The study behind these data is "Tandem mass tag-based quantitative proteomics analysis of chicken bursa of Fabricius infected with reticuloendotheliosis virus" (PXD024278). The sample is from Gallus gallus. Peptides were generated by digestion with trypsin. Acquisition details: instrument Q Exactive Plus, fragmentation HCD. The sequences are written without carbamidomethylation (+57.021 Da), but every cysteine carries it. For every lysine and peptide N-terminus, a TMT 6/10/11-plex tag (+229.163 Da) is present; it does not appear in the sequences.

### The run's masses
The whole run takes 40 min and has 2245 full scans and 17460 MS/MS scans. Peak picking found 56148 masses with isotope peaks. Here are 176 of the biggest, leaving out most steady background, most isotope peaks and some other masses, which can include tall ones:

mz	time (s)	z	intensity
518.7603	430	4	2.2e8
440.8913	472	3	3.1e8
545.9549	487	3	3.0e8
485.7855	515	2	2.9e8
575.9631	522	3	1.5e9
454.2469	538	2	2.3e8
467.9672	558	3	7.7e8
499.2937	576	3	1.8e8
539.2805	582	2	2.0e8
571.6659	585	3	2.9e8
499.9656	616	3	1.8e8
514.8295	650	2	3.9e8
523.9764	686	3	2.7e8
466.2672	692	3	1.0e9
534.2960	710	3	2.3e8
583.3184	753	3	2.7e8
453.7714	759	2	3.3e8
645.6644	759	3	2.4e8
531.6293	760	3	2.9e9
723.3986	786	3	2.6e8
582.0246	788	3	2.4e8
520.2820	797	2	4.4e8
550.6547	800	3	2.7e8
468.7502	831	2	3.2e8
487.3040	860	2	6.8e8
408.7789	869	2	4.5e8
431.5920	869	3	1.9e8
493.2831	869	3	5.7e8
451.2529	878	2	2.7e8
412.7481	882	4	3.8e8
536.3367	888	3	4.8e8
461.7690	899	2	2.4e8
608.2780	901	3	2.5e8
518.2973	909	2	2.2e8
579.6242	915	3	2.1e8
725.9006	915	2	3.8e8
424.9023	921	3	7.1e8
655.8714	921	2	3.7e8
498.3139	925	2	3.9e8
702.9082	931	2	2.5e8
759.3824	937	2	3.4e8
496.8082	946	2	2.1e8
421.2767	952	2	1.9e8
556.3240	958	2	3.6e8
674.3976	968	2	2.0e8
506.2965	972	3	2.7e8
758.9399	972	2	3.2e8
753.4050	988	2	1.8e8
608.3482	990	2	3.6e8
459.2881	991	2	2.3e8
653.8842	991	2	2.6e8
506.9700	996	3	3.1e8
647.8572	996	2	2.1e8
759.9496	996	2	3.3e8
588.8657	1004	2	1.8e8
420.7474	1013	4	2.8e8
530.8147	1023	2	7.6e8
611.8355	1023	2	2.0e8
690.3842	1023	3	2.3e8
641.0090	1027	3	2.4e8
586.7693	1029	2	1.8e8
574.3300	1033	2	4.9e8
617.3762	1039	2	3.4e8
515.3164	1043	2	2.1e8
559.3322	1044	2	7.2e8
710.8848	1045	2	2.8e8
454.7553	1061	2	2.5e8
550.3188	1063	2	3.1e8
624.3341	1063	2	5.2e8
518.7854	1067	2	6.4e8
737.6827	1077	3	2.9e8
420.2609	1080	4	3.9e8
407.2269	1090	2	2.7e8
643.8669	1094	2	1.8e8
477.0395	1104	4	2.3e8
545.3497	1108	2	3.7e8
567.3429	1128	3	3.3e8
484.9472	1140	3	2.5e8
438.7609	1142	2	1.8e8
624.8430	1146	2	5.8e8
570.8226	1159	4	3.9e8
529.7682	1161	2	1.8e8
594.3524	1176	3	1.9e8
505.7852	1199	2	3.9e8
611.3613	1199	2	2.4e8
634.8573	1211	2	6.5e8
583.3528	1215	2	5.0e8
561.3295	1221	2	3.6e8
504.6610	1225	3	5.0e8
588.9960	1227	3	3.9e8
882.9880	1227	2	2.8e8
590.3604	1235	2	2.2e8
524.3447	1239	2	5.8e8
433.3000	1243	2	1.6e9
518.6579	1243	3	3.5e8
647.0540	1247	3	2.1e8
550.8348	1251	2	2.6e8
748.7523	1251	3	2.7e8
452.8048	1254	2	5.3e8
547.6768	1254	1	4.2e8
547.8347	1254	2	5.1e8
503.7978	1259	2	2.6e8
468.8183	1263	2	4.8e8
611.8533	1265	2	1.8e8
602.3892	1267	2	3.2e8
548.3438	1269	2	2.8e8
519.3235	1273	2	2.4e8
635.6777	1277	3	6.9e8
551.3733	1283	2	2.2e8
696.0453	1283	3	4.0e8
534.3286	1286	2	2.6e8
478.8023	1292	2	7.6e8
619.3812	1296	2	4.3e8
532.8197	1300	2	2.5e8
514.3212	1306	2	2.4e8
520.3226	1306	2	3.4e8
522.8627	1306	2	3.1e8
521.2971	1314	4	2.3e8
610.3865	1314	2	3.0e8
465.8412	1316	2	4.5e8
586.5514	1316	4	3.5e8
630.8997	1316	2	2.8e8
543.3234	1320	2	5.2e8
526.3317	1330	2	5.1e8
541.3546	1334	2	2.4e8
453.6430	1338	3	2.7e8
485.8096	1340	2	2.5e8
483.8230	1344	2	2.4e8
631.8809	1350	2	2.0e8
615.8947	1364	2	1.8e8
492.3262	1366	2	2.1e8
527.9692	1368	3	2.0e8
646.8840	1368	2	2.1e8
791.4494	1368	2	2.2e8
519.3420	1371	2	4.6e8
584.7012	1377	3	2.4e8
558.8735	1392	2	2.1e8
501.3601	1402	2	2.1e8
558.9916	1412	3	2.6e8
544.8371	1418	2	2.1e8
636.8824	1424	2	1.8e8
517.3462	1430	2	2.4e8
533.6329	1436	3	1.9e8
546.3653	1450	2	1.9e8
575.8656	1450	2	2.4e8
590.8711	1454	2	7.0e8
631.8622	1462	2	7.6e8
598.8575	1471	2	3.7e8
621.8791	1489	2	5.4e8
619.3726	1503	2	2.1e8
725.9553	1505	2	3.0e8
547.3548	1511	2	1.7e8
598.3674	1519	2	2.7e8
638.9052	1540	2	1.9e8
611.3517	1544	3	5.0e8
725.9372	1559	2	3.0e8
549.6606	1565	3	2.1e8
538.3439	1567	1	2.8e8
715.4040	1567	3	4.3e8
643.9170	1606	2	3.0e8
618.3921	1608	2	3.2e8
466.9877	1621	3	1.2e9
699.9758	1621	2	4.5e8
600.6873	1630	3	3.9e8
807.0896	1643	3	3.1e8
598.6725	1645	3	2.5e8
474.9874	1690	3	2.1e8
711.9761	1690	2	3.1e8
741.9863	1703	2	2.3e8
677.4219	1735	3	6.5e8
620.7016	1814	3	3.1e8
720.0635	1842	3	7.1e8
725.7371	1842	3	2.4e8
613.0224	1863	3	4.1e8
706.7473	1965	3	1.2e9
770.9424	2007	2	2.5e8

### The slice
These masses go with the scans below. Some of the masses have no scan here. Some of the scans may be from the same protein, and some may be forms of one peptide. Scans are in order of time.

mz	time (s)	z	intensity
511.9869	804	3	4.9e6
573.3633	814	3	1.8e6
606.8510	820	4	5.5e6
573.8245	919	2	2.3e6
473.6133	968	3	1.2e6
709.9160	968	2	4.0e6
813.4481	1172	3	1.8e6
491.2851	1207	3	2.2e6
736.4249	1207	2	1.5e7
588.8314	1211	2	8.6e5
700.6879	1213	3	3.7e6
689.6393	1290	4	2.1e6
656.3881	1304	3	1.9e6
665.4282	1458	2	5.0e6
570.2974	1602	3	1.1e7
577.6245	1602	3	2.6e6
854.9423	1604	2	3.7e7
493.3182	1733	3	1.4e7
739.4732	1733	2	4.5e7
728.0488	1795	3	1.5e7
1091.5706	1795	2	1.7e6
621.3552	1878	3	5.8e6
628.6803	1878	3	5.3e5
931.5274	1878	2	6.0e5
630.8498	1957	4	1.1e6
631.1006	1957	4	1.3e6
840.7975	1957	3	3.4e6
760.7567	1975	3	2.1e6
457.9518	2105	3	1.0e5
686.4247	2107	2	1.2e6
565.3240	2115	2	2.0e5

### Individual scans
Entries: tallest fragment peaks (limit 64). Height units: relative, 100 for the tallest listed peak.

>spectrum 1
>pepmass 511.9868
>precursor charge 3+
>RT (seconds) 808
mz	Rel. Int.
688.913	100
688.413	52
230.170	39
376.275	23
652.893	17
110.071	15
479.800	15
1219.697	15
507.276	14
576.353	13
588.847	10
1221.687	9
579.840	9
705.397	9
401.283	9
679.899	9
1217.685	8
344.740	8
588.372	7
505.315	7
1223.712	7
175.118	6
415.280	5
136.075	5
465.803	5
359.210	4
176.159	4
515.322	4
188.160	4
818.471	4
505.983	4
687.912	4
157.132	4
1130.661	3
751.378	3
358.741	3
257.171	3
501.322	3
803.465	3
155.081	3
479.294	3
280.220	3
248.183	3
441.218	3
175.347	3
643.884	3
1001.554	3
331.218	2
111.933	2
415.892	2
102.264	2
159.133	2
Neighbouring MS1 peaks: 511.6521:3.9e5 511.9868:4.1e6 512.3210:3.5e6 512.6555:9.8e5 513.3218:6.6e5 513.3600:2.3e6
Sequences that fit:
1. EKIEAEK (0.99)
Assignments:
- 230.170: tag ion
- 331.218: a1
- 358.741: b2^2+
- 359.210: b1
- 376.275: y1
- 415.280: b3^2+
- 479.800: b4^2+
- 505.315: y2
- 505.983: precursor-18^3+
- 515.322: b5^2+
- 576.353: y3
- 579.840: b6^2+
- 588.372: y6^2+
- 705.397: y4
- 818.471: y5

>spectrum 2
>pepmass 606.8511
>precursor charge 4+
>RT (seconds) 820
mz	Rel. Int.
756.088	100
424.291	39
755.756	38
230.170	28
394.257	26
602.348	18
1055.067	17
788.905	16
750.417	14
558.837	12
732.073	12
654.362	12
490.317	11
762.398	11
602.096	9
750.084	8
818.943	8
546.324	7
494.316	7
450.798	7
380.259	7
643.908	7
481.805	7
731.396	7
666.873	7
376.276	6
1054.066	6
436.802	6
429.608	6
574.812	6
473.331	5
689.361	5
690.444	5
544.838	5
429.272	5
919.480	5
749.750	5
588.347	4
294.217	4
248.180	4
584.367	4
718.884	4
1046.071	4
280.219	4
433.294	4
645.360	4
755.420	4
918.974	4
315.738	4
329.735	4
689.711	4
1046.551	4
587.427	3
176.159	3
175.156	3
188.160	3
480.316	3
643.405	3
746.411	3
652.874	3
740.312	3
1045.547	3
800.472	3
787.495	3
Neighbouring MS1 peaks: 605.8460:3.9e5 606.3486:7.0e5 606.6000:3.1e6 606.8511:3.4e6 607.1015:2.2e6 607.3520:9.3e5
Sequences that fit:
1. KAELSESEEDKGGK at M+1 (0.99)
Assignments:
- 230.170: tag ion
- 294.217: b1^2+
- 329.735: b2^2+
- 376.276: y1
- 394.257: b3^2+
- 424.291: y4^2+
- 433.294: y2
- 450.798: b4^2+
- 481.805: y5^2+
- 490.317: y3
- 494.316: b5^2+
- 546.324: y6^2+
- 558.837: b6^2+
- 587.427: b1
- 602.096: precursor-18^4+
- 602.348: b7^2+
- 645.360: b11^3+
- 654.362: y8^2+
- 666.873: b8^2+
- 718.884: y9^2+
- 731.396: b9^2+
- 762.398: y10^2+
- 788.905: b10^2+
- 818.943: y11^2+
- 918.974: y13^2+
- 919.480: y13^2+ M+1

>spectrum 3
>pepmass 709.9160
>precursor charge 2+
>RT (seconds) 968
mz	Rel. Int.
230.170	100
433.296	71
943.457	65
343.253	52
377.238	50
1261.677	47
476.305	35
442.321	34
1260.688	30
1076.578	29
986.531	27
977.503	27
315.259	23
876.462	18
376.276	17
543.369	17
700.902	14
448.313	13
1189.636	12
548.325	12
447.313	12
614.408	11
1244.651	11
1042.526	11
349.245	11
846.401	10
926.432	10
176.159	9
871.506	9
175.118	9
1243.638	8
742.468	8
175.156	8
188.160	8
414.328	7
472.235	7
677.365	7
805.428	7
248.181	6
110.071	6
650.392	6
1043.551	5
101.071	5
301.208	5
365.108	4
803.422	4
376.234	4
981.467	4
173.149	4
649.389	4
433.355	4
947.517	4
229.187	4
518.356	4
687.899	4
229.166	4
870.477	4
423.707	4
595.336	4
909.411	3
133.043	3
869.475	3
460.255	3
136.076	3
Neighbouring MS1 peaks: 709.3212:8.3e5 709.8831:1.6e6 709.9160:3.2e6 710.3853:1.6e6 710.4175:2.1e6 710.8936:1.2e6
Sequences that fit:
1. IVTAQEN[Deamidated]GK (0.99)
Assignments:
- 101.071: imm(Q)
- 230.170: tag ion
- 315.259: a1
- 343.253: b1
- 376.276: y1
- 414.328: a2
- 433.296: y2
- 442.321: b2
- 543.369: b3
- 548.325: y3
- 614.408: b4
- 677.365: y4
- 700.902: precursor-18^2+
- 742.468: b5
- 805.428: y5
- 871.506: b6
- 876.462: y6
- 977.503: y7
- 986.531: b7
- 1043.551: b8
- 1076.578: y8

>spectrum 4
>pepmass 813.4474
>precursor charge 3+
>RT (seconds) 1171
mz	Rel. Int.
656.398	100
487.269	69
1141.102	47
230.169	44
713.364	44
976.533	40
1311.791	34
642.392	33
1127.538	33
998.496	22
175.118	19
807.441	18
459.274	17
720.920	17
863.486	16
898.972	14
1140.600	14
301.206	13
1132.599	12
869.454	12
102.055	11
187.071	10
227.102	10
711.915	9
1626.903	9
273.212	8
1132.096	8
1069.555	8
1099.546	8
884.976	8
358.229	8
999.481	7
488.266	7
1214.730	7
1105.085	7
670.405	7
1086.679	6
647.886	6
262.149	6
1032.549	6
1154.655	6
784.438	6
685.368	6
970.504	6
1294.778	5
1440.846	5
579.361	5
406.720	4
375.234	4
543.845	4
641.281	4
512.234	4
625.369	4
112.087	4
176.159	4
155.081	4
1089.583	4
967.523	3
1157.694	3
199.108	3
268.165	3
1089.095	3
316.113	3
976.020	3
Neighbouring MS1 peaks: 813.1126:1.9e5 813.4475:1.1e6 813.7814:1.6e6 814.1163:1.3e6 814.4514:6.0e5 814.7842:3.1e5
Sequences that fit:
1. AGEPEVGEEPGASKPGLLSR (0.99)
Assignments:
- 102.055: imm(E)
- 112.087: imm(R-17)
- 155.081: int. PG
- 175.118: y1
- 187.071: int. GE
- 199.108: int. EP-28
- 227.102: int. EP
- 230.169: tag ion
- 262.149: y2
- 268.165: int. PGL
- 273.212: a1
- 301.206: b1
- 316.113: int. GEE
- 358.229: b2
- 375.234: y3
- 459.274: a3
- 487.269: b3
- 512.234: int. PEVGE
- 543.845: y8^2+
- 579.361: y9^2+
- 625.369: y6-17
- 641.281: int. PEVGEE
- 642.392: y6
- 647.886: y11-17^2+
- 656.398: y11^2+
- 670.405: int. PGASK
- 685.368: a5
- 711.915: y12-18^2+
- 713.364: b5
- 720.920: y12^2+
- 807.441: precursor-18^3+
- 863.486: y15^2+
- 869.454: b7
- 898.972: b14^2+
- 967.523: y17-18^2+
- 970.504: a8
- 976.533: y17^2+
- 998.496: b8
- 1032.549: b17^2+
- 1069.555: y19^2+
- 1086.679: y8
- 1089.095: b18^2+
- 1099.546: a9
- 1127.538: b9
- 1132.599: b19^2+
- 1214.730: y10
- 1311.791: y11
- 1626.903: y14

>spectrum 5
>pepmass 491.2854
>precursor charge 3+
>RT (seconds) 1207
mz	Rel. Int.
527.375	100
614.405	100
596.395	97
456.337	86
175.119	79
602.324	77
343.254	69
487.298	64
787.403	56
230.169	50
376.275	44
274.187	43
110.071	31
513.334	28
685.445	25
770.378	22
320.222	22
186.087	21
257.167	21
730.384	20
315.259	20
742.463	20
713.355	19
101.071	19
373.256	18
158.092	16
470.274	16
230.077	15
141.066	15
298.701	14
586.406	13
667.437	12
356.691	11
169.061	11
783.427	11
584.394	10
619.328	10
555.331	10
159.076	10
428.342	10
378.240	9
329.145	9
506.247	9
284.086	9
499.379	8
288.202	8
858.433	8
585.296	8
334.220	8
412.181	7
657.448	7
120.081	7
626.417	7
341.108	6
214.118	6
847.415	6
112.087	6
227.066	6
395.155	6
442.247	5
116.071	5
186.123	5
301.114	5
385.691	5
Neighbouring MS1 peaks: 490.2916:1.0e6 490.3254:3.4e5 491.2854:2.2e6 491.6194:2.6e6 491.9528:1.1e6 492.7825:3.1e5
Sequences that fit:
1. LLASAGQDNVVR (0.99)
Assignments:
- 101.071: imm(Q)
- 112.087: imm(R-17)
- 141.066: int. AS-18
- 158.092: y1-17
- 159.076: int. AS
- 175.119: y1
- 186.087: int. GQ
- 186.123: int. NV-28
- 214.118: int. NV
- 230.077: int. DN
- 230.169: tag ion
- 274.187: y2
- 301.114: int. GQD
- 315.259: a1
- 329.145: int. DNV
- 343.254: b1
- 356.691: y6-18^2+
- 373.256: y3
- 385.691: y7-17^2+
- 428.342: a2
- 456.337: b2
- 470.274: y4-17
- 487.298: y4
- 499.379: a3
- 527.375: b3
- 585.296: y5-17
- 596.395: b4-18
- 602.324: y5
- 614.405: b4
- 657.448: a5
- 667.437: b5-18
- 685.445: b5
- 713.355: y6-17
- 730.384: y6
- 742.463: b6
- 770.378: y7-17
- 787.403: y7
- 858.433: y8

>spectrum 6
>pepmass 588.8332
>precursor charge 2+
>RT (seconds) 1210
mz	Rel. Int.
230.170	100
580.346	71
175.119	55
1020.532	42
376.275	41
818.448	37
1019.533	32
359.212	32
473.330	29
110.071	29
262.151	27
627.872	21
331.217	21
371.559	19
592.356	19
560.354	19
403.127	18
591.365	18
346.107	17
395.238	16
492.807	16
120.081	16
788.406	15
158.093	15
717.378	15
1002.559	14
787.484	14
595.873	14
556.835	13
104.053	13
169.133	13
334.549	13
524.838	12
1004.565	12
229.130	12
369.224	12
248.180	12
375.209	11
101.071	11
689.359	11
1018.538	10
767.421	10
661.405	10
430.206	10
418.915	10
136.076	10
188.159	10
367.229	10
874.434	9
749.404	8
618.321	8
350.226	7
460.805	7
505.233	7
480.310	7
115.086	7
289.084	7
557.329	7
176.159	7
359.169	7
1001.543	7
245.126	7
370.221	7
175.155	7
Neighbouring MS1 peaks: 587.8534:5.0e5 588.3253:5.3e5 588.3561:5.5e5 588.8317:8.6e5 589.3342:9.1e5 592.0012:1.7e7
Sequences that fit:
1. EPFNALTR (0.95)
Assignments:
- 120.081: imm(F)
- 158.093: y1-17
- 175.119: y1
- 230.170: tag ion
- 331.217: a1
- 359.212: b1
- 717.378: b4
- 788.406: b5
- 818.448: y7
- 1002.559: b7

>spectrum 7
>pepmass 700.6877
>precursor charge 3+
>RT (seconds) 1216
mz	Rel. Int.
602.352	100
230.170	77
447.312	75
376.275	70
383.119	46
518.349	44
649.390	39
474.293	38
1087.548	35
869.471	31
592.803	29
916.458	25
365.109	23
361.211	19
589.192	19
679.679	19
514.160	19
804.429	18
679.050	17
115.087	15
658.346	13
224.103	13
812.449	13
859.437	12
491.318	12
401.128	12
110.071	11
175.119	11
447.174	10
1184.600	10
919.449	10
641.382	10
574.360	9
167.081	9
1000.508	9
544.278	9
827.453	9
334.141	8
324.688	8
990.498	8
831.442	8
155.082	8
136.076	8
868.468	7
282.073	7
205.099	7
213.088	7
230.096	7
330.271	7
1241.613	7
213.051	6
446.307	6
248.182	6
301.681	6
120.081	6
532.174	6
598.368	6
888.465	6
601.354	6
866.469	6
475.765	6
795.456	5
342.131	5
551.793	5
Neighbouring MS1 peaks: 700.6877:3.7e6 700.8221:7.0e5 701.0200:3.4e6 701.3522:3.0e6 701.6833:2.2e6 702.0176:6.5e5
Sequences that fit:
1. MLQPCGPPADKPDES (0.99)
Assignments:
- 230.170: tag ion
- 342.131: int. PDE
- 361.211: b1
- 447.174: y4
- 474.293: b2
- 544.278: y8^2+
- 574.360: a3
- 592.803: y9^2+
- 602.352: b3
- 641.382: int. PADK
- 804.429: y5
- 827.453: b11^2+
- 831.442: a5
- 859.437: b5
- 888.465: a6
- 916.458: b6
- 919.449: y6
- 990.498: y7
- 1087.548: y8
- 1184.600: y9
- 1241.613: y10

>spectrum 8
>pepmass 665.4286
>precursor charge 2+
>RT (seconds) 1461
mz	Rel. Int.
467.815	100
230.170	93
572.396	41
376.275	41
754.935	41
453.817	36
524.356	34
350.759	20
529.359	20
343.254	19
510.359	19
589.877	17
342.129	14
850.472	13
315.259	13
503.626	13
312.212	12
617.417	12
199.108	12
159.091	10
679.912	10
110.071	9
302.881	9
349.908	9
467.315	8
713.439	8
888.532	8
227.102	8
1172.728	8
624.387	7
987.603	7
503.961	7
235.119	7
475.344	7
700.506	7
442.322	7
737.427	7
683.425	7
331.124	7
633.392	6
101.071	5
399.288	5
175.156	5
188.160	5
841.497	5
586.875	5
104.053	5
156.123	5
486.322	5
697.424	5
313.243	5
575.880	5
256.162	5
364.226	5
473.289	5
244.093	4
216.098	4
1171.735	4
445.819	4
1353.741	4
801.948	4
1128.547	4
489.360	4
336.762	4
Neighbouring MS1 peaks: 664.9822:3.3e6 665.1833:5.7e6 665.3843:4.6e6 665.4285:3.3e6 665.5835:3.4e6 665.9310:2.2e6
Sequences that fit:
1. IVGVDGAIK (0.90)
Assignments:
- 230.170: tag ion
- 315.259: a1
- 343.254: b1
- 376.275: y1
- 442.322: b2
- 489.360: y2
- 617.417: y4
- 713.439: b5
- 841.497: b7
- 888.532: y7
- 987.603: y8

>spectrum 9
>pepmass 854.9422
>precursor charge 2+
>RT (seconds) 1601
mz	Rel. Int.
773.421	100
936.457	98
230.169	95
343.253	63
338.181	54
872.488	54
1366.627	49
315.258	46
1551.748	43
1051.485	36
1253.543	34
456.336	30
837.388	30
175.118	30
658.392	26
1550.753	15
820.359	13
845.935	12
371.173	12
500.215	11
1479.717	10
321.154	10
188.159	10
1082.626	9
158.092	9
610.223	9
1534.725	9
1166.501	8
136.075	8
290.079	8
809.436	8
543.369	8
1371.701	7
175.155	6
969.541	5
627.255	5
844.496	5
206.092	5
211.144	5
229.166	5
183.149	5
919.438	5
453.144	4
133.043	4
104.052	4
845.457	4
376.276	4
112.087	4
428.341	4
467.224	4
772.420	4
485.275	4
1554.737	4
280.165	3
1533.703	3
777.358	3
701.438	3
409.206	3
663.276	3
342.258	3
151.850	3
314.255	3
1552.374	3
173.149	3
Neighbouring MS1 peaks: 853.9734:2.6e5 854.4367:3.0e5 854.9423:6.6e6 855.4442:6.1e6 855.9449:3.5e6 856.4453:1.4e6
Sequences that fit:
1. ILSDDVPICEYR (0.99)
Assignments:
- 112.087: imm(R-17)
- 133.043: imm(C(cam))
- 136.075: imm(Y)
- 158.092: y1-17
- 175.118: y1
- 183.149: int. PI-28
- 211.144: int. PI
- 230.169: tag ion
- 290.079: int. CE
- 315.258: a1
- 321.154: y2-17
- 338.181: y2
- 343.253: b1
- 371.173: int. PIC
- 428.341: a2
- 453.144: int. CEY
- 456.336: b2
- 467.224: y3
- 500.215: int. PICE
- 543.369: b3
- 610.223: y4-17
- 627.255: y4
- 658.392: b4
- 663.276: int. PICEY
- 773.421: b5
- 820.359: y6-17
- 837.388: y6
- 844.496: a6
- 845.935: precursor-18^2+
- 872.488: b6
- 919.438: y7-17
- 936.457: y7
- 969.541: b7
- 1051.485: y8
- 1082.626: b8
- 1166.501: y9
- 1253.543: y10
- 1366.627: y11
- 1371.701: b10

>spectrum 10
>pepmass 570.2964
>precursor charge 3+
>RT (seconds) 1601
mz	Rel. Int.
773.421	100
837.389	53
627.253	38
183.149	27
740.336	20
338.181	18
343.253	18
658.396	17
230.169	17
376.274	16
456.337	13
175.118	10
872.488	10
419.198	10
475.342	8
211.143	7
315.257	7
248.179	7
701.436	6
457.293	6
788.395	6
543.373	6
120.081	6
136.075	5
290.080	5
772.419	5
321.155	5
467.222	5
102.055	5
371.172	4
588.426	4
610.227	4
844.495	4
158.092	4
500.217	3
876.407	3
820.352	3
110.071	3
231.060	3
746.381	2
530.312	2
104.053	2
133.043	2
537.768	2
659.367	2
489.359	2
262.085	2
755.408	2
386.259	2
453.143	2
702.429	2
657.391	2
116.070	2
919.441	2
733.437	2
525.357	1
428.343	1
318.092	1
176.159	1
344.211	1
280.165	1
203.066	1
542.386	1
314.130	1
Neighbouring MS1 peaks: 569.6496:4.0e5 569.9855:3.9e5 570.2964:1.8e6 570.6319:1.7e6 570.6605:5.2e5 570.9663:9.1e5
Same neutral mass as scan 9, in a different charge state and at about the same time. The peaks in common include scan 9's b4, b5, b6, y1, y2, y3, y4 and y6.
Sequences that fit:
1. ILSDDVPICEYR (0.99)
Assignments:
- 102.055: imm(E)
- 133.043: imm(C(cam))
- 136.075: imm(Y)
- 158.092: y1-17
- 175.118: y1
- 183.149: int. PI-28
- 203.066: int. SD
- 211.143: int. PI
- 230.169: tag ion
- 231.060: int. DD
- 262.085: int. CE-28
- 290.080: int. CE
- 314.130: y4^2+
- 315.257: a1
- 318.092: int. SDD
- 321.155: y2-17
- 338.181: y2
- 343.253: b1
- 371.172: int. PIC
- 419.198: y6^2+
- 428.343: a2
- 453.143: int. CEY
- 456.337: b2
- 467.222: y3
- 500.217: int. PICE
- 525.357: b3-18
- 543.373: b3
- 610.227: y4-17
- 627.253: y4
- 658.396: b4
- 740.336: y5
- 755.408: b5-18
- 773.421: b5
- 837.389: y6
- 844.495: a6
- 872.488: b6

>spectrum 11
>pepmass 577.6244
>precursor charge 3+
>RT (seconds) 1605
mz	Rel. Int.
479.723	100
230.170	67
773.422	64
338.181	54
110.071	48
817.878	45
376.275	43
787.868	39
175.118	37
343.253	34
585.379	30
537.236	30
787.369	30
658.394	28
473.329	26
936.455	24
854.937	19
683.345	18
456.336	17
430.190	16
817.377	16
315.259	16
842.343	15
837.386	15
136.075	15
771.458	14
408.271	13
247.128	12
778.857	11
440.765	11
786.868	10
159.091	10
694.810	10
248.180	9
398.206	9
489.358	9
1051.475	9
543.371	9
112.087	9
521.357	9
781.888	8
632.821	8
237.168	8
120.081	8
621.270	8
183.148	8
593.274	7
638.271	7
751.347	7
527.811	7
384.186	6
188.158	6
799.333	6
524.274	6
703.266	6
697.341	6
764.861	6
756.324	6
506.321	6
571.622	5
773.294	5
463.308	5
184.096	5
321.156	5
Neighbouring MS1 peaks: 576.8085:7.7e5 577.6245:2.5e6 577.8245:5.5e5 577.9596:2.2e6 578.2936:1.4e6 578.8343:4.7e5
Compared with scan 9, the neutral mass is about 21.98 Da heavier. Shared peaks include scan 9's b1, b2, b3, b4, y1, y2, y6 and y7.
Sequences that fit:
1. ILSDDVPICEYR, carrying a sodium ion in place of a proton (+21.982 Da) at an undetermined site (0.90)
Assignments:
- 112.087: imm(R-17)
- 136.075: imm(Y)
- 175.118: y1
- 230.170: tag ion
- 315.259: a1
- 321.156: y2-17
- 338.181: y2
- 343.253: b1
- 456.336: b2
- 537.236: y8^2+
- 543.371: b3
- 571.622: precursor-18^3+
- 638.271: y10^2+
- 658.394: b4
- 694.810: y11^2+
- 837.386: y6
- 936.455: y7

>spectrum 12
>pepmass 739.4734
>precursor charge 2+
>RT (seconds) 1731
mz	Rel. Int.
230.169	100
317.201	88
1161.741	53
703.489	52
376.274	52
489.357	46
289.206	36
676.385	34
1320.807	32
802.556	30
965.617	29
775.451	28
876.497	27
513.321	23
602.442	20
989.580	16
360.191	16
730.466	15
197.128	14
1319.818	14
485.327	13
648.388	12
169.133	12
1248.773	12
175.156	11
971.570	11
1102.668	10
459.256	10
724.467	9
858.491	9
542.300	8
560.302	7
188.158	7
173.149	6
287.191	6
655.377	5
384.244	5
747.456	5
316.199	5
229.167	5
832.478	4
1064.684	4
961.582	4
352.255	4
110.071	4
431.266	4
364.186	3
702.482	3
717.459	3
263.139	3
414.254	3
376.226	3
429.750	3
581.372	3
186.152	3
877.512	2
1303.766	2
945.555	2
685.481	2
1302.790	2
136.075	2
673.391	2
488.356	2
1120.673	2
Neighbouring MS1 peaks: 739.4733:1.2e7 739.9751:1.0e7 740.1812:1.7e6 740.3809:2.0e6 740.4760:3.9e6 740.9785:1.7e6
Sequences that fit:
1. SPVYVTILK (0.99)
Assignments:
- 136.075: imm(Y)
- 169.133: int. PV-28
- 197.128: int. PV
- 230.169: tag ion
- 263.139: int. VY
- 289.206: a1
- 317.201: b1
- 360.191: int. PVY
- 364.186: int. YVT
- 376.274: y1
- 414.254: b2
- 459.256: int. PVYV
- 485.327: a3
- 489.357: y2
- 513.321: b3
- 560.302: int. PVYVT
- 581.372: y8^2+
- 602.442: y3
- 648.388: a4
- 673.391: int. PVYVTI
- 676.385: b4
- 685.481: y4-18
- 703.489: y4
- 730.466: precursor-18^2+
- 747.456: a5
- 775.451: b5
- 802.556: y5
- 858.491: b6-18
- 876.497: b6
- 961.582: a7
- 965.617: y6
- 971.570: b7-18
- 989.580: b7
- 1064.684: y7
- 1102.668: b8
- 1161.741: y8

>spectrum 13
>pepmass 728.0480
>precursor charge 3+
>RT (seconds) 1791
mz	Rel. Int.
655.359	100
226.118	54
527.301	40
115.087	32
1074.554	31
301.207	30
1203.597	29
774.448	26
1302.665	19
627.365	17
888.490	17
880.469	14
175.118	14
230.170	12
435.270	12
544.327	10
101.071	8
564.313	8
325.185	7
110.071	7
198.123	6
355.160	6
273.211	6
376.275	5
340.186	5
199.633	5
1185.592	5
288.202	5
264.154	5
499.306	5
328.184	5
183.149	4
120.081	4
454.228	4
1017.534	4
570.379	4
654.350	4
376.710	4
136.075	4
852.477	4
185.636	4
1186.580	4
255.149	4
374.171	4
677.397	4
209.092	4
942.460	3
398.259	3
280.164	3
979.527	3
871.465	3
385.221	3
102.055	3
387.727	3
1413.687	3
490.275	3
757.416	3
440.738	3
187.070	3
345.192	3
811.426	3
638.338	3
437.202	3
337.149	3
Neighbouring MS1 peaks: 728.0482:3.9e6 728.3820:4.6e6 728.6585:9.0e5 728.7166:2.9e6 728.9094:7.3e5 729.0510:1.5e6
Sequences that fit:
1. APEQPQVEGENPLEFLR (0.99)
Assignments:
- 101.071: imm(Q)
- 102.055: imm(E)
- 120.081: imm(F)
- 175.118: y1
- 187.070: int. EG
- 198.123: int. QP-28
- 226.118: int. QP
- 230.170: tag ion
- 273.211: a1
- 288.202: y2
- 301.207: b1
- 325.185: int. PQV
- 337.149: int. PEQ-18
- 340.186: int. PLE
- 355.160: int. PEQ
- 387.727: y6^2+
- 398.259: b2
- 435.270: y3
- 454.228: int. PQVE
- 499.306: a3
- 527.301: b3
- 564.313: y4
- 627.365: a4
- 638.338: b4-17
- 655.359: b4
- 677.397: y5
- 757.416: y6-17
- 774.448: y6
- 852.477: a6
- 871.465: y7-17
- 880.469: b6
- 888.490: y7
- 1017.534: y8
- 1074.554: y9
- 1185.592: y10-18
- 1186.580: y10-17
- 1203.597: y10
- 1302.665: y11
- 1413.687: y12-17

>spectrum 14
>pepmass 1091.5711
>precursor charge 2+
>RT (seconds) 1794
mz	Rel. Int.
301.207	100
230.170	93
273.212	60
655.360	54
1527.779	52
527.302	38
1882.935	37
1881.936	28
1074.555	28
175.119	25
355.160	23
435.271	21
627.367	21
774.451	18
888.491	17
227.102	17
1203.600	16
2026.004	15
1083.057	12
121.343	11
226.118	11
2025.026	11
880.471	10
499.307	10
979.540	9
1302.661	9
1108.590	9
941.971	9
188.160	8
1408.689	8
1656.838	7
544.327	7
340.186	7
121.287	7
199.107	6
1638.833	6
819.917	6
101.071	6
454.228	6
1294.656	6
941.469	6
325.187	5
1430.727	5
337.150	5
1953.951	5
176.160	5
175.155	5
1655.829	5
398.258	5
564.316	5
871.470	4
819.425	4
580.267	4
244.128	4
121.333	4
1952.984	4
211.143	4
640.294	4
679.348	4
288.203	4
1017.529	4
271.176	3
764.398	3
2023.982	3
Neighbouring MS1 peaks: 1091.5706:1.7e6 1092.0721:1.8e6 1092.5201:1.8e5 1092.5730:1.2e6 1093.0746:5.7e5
Same neutral mass as scan 13, at another charge and at about the same time. Recurring here: scan 13's y3, y4, y6, y7, y8, y9, y10 and y11.
Sequences that fit:
1. APEQPQVEGENPLEFLR (0.99)
Assignments:
- 101.071: imm(Q)
- 175.119: y1
- 199.107: int. PE-28
- 211.143: int. PL
- 226.118: int. QP
- 227.102: int. PE
- 230.170: tag ion
- 271.176: y2-17
- 273.212: a1
- 288.203: y2
- 301.207: b1
- 325.187: int. PQV
- 337.150: int. PEQ-18
- 340.186: int. PLE
- 355.160: int. PEQ
- 398.258: b2
- 435.271: y3
- 454.228: int. PQVE
- 499.307: a3
- 527.302: b3
- 564.316: y4
- 580.267: int. PEQPQ
- 627.367: a4
- 640.294: int. PQVEGE
- 655.360: b4
- 764.398: y13^2+
- 774.451: y6
- 871.470: y7-17
- 880.471: b6
- 888.491: y7
- 941.469: y16^2+
- 941.971: y16^2+ M+1
- 979.540: b7
- 1017.529: y8
- 1074.555: y9
- 1083.057: precursor-17^2+
- 1108.590: b8
- 1203.600: y10
- 1294.656: b10
- 1302.661: y11
- 1408.689: b11
- 1430.727: y12
- 1527.779: y13
- 1655.829: y14
- 1656.838: y14 M+1
- 1881.936: y16
- 1882.935: y16 M+1

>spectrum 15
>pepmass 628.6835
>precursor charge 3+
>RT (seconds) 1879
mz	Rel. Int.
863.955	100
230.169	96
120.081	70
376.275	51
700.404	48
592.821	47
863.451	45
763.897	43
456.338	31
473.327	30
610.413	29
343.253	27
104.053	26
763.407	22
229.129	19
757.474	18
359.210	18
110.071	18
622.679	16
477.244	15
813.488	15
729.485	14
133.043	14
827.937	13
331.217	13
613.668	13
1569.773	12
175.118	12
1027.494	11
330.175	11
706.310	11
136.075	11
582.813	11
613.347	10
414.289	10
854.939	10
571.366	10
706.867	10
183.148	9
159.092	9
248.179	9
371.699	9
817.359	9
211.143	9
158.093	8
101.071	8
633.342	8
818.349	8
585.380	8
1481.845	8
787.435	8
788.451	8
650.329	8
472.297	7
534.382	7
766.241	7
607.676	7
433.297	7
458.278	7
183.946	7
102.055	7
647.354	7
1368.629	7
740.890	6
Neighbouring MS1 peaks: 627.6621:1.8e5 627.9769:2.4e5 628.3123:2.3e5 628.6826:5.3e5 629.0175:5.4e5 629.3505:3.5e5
Sequences that fit: no confident match

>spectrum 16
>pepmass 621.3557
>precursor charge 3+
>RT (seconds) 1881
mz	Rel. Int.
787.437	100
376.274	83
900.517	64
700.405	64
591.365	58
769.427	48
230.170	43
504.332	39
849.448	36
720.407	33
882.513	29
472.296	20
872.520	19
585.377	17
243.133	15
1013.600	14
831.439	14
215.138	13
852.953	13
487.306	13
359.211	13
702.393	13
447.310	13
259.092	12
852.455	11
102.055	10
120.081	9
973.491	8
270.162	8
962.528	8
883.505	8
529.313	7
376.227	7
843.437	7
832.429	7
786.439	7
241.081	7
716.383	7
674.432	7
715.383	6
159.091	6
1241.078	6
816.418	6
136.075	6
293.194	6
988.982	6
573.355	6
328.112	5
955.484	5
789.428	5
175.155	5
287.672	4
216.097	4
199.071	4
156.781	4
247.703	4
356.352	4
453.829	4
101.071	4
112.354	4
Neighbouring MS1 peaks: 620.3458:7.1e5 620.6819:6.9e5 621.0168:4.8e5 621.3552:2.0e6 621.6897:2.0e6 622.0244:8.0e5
Sequences that fit:
1. EIIDSIIEESQK (0.99)
Assignments:
- 101.071: imm(Q)
- 102.055: imm(E)
- 215.138: int. IE-28
- 216.097: int. SQ
- 230.170: tag ion
- 241.081: int. EE-18
- 243.133: int. IE
- 259.092: int. EE
- 287.672: y3-17^2+
- 359.211: b1
- 376.274: y1
- 472.296: b2
- 487.306: y2-17
- 504.332: y2
- 573.355: y3-18
- 585.377: b3
- 591.365: y3
- 700.405: b4
- 702.393: y4-18
- 720.407: y4
- 769.427: b5-18
- 787.437: b5
- 831.439: y5-18
- 832.429: y5-17
- 849.448: y5
- 872.520: a6
- 882.513: b6-18
- 900.517: b6
- 962.528: y6
- 1013.600: b7

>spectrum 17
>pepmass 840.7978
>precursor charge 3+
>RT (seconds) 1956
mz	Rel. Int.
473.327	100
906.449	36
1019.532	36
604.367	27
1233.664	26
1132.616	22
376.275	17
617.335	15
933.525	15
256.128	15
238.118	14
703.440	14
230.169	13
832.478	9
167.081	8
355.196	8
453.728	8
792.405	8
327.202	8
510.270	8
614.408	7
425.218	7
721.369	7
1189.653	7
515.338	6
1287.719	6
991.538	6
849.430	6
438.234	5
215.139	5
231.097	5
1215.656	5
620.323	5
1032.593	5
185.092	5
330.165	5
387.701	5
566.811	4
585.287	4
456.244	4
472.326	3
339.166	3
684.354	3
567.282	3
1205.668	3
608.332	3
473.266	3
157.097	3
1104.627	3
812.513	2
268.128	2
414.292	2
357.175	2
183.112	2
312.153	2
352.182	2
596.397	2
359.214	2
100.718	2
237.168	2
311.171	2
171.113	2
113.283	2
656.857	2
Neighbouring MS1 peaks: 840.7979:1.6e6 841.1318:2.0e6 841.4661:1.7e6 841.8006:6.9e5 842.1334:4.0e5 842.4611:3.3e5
Sequences that fit:
1. ENFTAGGLLTPSAVTEVMPK (0.99)
Assignments:
- 157.097: int. PS-28
- 167.081: int. PS-18
- 171.113: int. GL
- 185.092: int. PS
- 215.139: int. LT
- 230.169: tag ion
- 231.097: int. TE
- 237.168: y2^2+
- 238.118: int. PSA-18
- 256.128: int. PSA
- 312.153: int. VTE-18
- 330.165: int. VTE
- 355.196: int. PSAV
- 357.175: int. TPSA
- 359.214: b1
- 376.275: y1
- 456.244: int. PSAVT
- 473.327: y2
- 585.287: int. PSAVTE
- 604.367: y3
- 620.323: b3
- 703.440: y4
- 721.369: b4
- 792.405: b5
- 832.478: y5
- 849.430: b6
- 906.449: b7
- 933.525: y6
- 991.538: a8
- 1019.532: b8
- 1032.593: y7
- 1104.627: a9
- 1132.616: b9
- 1205.668: a10
- 1215.656: b10-18
- 1233.664: b10
- 1287.719: y10

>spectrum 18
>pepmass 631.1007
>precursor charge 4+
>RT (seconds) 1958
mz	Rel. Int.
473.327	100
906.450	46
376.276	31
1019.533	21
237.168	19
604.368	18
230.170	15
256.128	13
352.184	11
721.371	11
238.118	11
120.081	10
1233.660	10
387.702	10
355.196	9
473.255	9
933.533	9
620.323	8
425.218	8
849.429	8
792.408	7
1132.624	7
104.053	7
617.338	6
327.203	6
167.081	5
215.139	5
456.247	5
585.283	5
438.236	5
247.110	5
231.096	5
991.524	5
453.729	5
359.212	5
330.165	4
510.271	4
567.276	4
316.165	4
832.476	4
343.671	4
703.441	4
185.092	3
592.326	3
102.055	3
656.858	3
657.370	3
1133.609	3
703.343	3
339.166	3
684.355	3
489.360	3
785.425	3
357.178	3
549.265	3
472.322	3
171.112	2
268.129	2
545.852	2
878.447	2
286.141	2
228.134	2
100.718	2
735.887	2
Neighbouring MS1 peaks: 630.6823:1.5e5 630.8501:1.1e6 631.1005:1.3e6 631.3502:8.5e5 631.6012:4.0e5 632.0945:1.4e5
Sequences that fit:
1. ENFTAGGLLTPSAVTEVMPK at M+1 (0.99)
Assignments:
- 102.055: imm(E)
- 104.053: imm(M)
- 120.081: imm(F)
- 167.081: int. PS-18
- 171.112: int. GL
- 185.092: int. PS
- 215.139: int. LT
- 228.134: int. GGL
- 230.170: tag ion
- 231.096: int. TE
- 237.168: y2^2+
- 238.118: int. PSA-18
- 256.128: int. PSA
- 268.129: int. TPS-18
- 286.141: int. TPS
- 330.165: int. VTE
- 355.196: int. PSAV
- 357.178: int. TPSA
- 359.212: b1
- 376.276: y1
- 456.247: int. PSAVT
- 473.255: b2
- 473.327: y2
- 585.283: int. PSAVTE
- 592.326: a3
- 604.368: y3
- 620.323: b3
- 703.441: y4
- 721.371: b4
- 792.408: b5
- 832.476: y5
- 849.429: b6
- 906.450: b7
- 933.533: y6
- 1019.533: b8
- 1132.624: b9
- 1233.660: b10

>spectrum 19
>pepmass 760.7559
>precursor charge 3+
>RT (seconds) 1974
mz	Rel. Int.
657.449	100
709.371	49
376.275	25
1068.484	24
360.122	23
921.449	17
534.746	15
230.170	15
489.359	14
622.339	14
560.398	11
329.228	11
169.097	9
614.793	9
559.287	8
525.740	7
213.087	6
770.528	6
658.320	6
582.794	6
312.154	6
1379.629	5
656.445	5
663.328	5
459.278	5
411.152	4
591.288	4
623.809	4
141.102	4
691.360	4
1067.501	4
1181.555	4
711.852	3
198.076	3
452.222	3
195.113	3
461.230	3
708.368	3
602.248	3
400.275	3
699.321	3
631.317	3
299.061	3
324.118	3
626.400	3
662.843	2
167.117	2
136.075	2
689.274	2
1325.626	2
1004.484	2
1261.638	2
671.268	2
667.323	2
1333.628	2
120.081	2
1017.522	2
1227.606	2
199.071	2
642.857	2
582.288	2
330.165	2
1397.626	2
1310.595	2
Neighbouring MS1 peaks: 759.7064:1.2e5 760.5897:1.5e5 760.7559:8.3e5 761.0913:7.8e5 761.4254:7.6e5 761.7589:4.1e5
Sequences that fit:
1. TQYSPDM[Oxidation]LESLIPAIK (0.99)
Assignments:
- 136.075: imm(Y)
- 141.102: int. PA-28
- 169.097: int. PA
- 213.087: int. PD
- 230.170: tag ion
- 312.154: int. LES-18
- 329.228: y4^2+
- 330.165: int. LES
- 360.122: int. PDM[Oxidation]
- 376.275: y1
- 459.278: b2
- 489.359: y2
- 560.398: y3
- 602.248: int. PDM[Oxidation]LE
- 622.339: b3
- 657.449: y4
- 691.360: b4-18
- 709.371: b4
- 770.528: y5
- 921.449: b6
- 1004.484: b7-64
- 1068.484: b7
- 1379.629: b10-18

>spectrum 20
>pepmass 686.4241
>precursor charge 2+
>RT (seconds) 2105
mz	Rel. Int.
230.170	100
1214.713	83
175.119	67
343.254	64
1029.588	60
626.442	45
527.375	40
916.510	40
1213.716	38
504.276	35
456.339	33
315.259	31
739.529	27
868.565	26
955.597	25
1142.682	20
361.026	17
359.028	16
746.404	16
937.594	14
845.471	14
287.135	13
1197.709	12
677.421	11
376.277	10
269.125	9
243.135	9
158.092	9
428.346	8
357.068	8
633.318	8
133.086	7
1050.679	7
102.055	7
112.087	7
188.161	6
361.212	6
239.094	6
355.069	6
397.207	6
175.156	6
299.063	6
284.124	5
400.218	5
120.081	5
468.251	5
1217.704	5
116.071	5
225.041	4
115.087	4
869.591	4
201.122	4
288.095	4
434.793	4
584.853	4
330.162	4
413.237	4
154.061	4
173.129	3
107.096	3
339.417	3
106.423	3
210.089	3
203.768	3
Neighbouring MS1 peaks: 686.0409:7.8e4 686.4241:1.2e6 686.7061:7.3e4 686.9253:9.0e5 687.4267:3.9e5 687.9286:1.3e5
Sequences that fit:
1. LIAVLESIER (0.99)
Assignments:
- 102.055: imm(E)
- 112.087: imm(R-17)
- 158.092: y1-17
- 173.129: int. SI-28
- 175.119: y1
- 201.122: int. SI
- 230.170: tag ion
- 243.135: int. LE
- 287.135: y2-17
- 315.259: a1
- 330.162: int. LES
- 343.254: b1
- 400.218: y3-17
- 413.237: int. AVLE
- 428.346: a2
- 456.339: b2
- 504.276: y4
- 527.375: b3
- 626.442: b4
- 633.318: y5
- 677.421: precursor-18^2+
- 739.529: b5
- 746.404: y6
- 845.471: y7
- 868.565: b6
- 916.510: y8
- 937.594: b7-18
- 955.597: b7
- 1029.588: y9
- 1050.679: b8-18

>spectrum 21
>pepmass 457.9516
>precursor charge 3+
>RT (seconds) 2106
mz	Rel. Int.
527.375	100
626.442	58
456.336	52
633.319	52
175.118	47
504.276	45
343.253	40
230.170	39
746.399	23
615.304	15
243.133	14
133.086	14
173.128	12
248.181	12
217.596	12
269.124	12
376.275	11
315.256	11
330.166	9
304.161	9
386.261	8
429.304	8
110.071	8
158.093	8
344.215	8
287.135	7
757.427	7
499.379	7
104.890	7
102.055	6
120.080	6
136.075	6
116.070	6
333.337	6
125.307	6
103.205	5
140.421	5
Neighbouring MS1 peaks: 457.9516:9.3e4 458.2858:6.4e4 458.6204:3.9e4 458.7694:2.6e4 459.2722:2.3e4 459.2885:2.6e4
The same neutral mass as scan 20, in a different charge state and at about the same time. Recurring here: that scan's b1, b2, b3, b4, y1, y4, y5 and y6.
Sequences that fit:
1. LIAVLESIER (0.99)
Assignments:
- 102.055: imm(E)
- 158.093: y1-17
- 175.118: y1
- 230.170: tag ion
- 243.133: int. LE
- 287.135: y2-17
- 304.161: y2
- 315.256: a1
- 330.166: int. LES
- 343.253: b1
- 456.336: b2
- 499.379: a3
- 504.276: y4
- 527.375: b3
- 615.304: y5-18
- 626.442: b4
- 633.319: y5
- 746.399: y6

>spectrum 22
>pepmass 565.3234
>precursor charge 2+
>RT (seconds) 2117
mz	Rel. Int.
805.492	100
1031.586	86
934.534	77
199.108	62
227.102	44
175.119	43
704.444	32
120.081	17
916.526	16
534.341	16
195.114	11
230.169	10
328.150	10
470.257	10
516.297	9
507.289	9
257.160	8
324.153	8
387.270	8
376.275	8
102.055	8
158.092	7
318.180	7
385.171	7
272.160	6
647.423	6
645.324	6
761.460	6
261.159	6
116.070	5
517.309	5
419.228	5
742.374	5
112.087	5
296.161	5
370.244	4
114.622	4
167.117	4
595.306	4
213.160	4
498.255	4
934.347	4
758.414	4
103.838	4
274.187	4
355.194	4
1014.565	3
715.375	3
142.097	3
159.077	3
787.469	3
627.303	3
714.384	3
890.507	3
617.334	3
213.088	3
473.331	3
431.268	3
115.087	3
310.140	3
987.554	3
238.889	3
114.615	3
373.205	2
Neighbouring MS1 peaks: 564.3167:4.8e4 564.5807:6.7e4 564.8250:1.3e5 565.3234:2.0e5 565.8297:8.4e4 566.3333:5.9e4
Sequences that fit: no peptide assigned

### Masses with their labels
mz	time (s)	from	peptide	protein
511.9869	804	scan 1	EKIEAEK	RAD23A
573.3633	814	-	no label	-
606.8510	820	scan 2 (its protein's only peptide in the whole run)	KAELSESEEDKGGK at M+1	SRRM1 (rests on one peptide)
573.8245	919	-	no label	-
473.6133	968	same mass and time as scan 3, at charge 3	IVTAQEN[Deamidated]GK	WDR44
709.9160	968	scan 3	IVTAQEN[Deamidated]GK	WDR44
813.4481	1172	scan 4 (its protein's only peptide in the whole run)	AGEPEVGEEPGASKPGLLSR	CDC42EP4 (rests on one peptide)
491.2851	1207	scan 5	LLASAGQDNVVR	WDR44
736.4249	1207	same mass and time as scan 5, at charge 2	LLASAGQDNVVR	WDR44
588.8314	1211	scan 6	EPFNALTR	FGD4
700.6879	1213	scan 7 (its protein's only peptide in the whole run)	MLQPCGPPADKPDES	SF3B5 (rests on one peptide)
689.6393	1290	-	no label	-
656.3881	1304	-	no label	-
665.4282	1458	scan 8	IVGVDGAIK	HECTD1
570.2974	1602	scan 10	ILSDDVPICEYR	RAD23A
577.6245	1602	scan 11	ILSDDVPICEYR + a sodium ion in place of a proton (+21.982 Da) (site open)	RAD23A
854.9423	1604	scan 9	ILSDDVPICEYR	RAD23A
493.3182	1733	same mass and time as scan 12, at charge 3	SPVYVTILK	NPEPPS
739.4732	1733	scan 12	SPVYVTILK	NPEPPS
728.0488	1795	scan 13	APEQPQVEGENPLEFLR	RAD23A
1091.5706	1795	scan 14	APEQPQVEGENPLEFLR	RAD23A
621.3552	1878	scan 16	EIIDSIIEESQK	WDR44
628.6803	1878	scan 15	no label	-
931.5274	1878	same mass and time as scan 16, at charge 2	EIIDSIIEESQK	WDR44
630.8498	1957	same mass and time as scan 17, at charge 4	ENFTAGGLLTPSAVTEVMPK	WDR44
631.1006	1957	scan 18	ENFTAGGLLTPSAVTEVMPK at M+1	WDR44
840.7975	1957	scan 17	ENFTAGGLLTPSAVTEVMPK	WDR44
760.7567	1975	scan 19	TQYSPDM[Oxidation]LESLIPAIK	NPEPPS
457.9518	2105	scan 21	LIAVLESIER	HECTD1
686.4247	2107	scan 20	LIAVLESIER	HECTD1
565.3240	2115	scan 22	no label	-

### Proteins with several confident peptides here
- Scans 1, 9, 10, 11, 13 and 14: 3 peptides of UV excision repair protein RAD23 (RAD23A, A0A8V0XK64). These scans cover residues 30-36, 54-65 and 219-235 of its 359 residues.
- Scans 3, 5, 16, 17 and 18: 4 peptides of WD repeat-containing protein 44 (WDR44, A0A8V0YV63). These scans cover residues 139-150, 353-372, 389-397 and 598-609 of its 985 residues.
- Scans 8, 20 and 21: 2 peptides of E3 ubiquitin-protein ligase (HECTD1, A0A8V0XV28). These scans cover residues 92-100 and 983-992 of its 2585 residues.
- Scans 12 and 19: 2 peptides of Aminopeptidase (NPEPPS, A0A8V0ZZ05). These scans cover residues 547-562 and 701-709 of its 951 residues.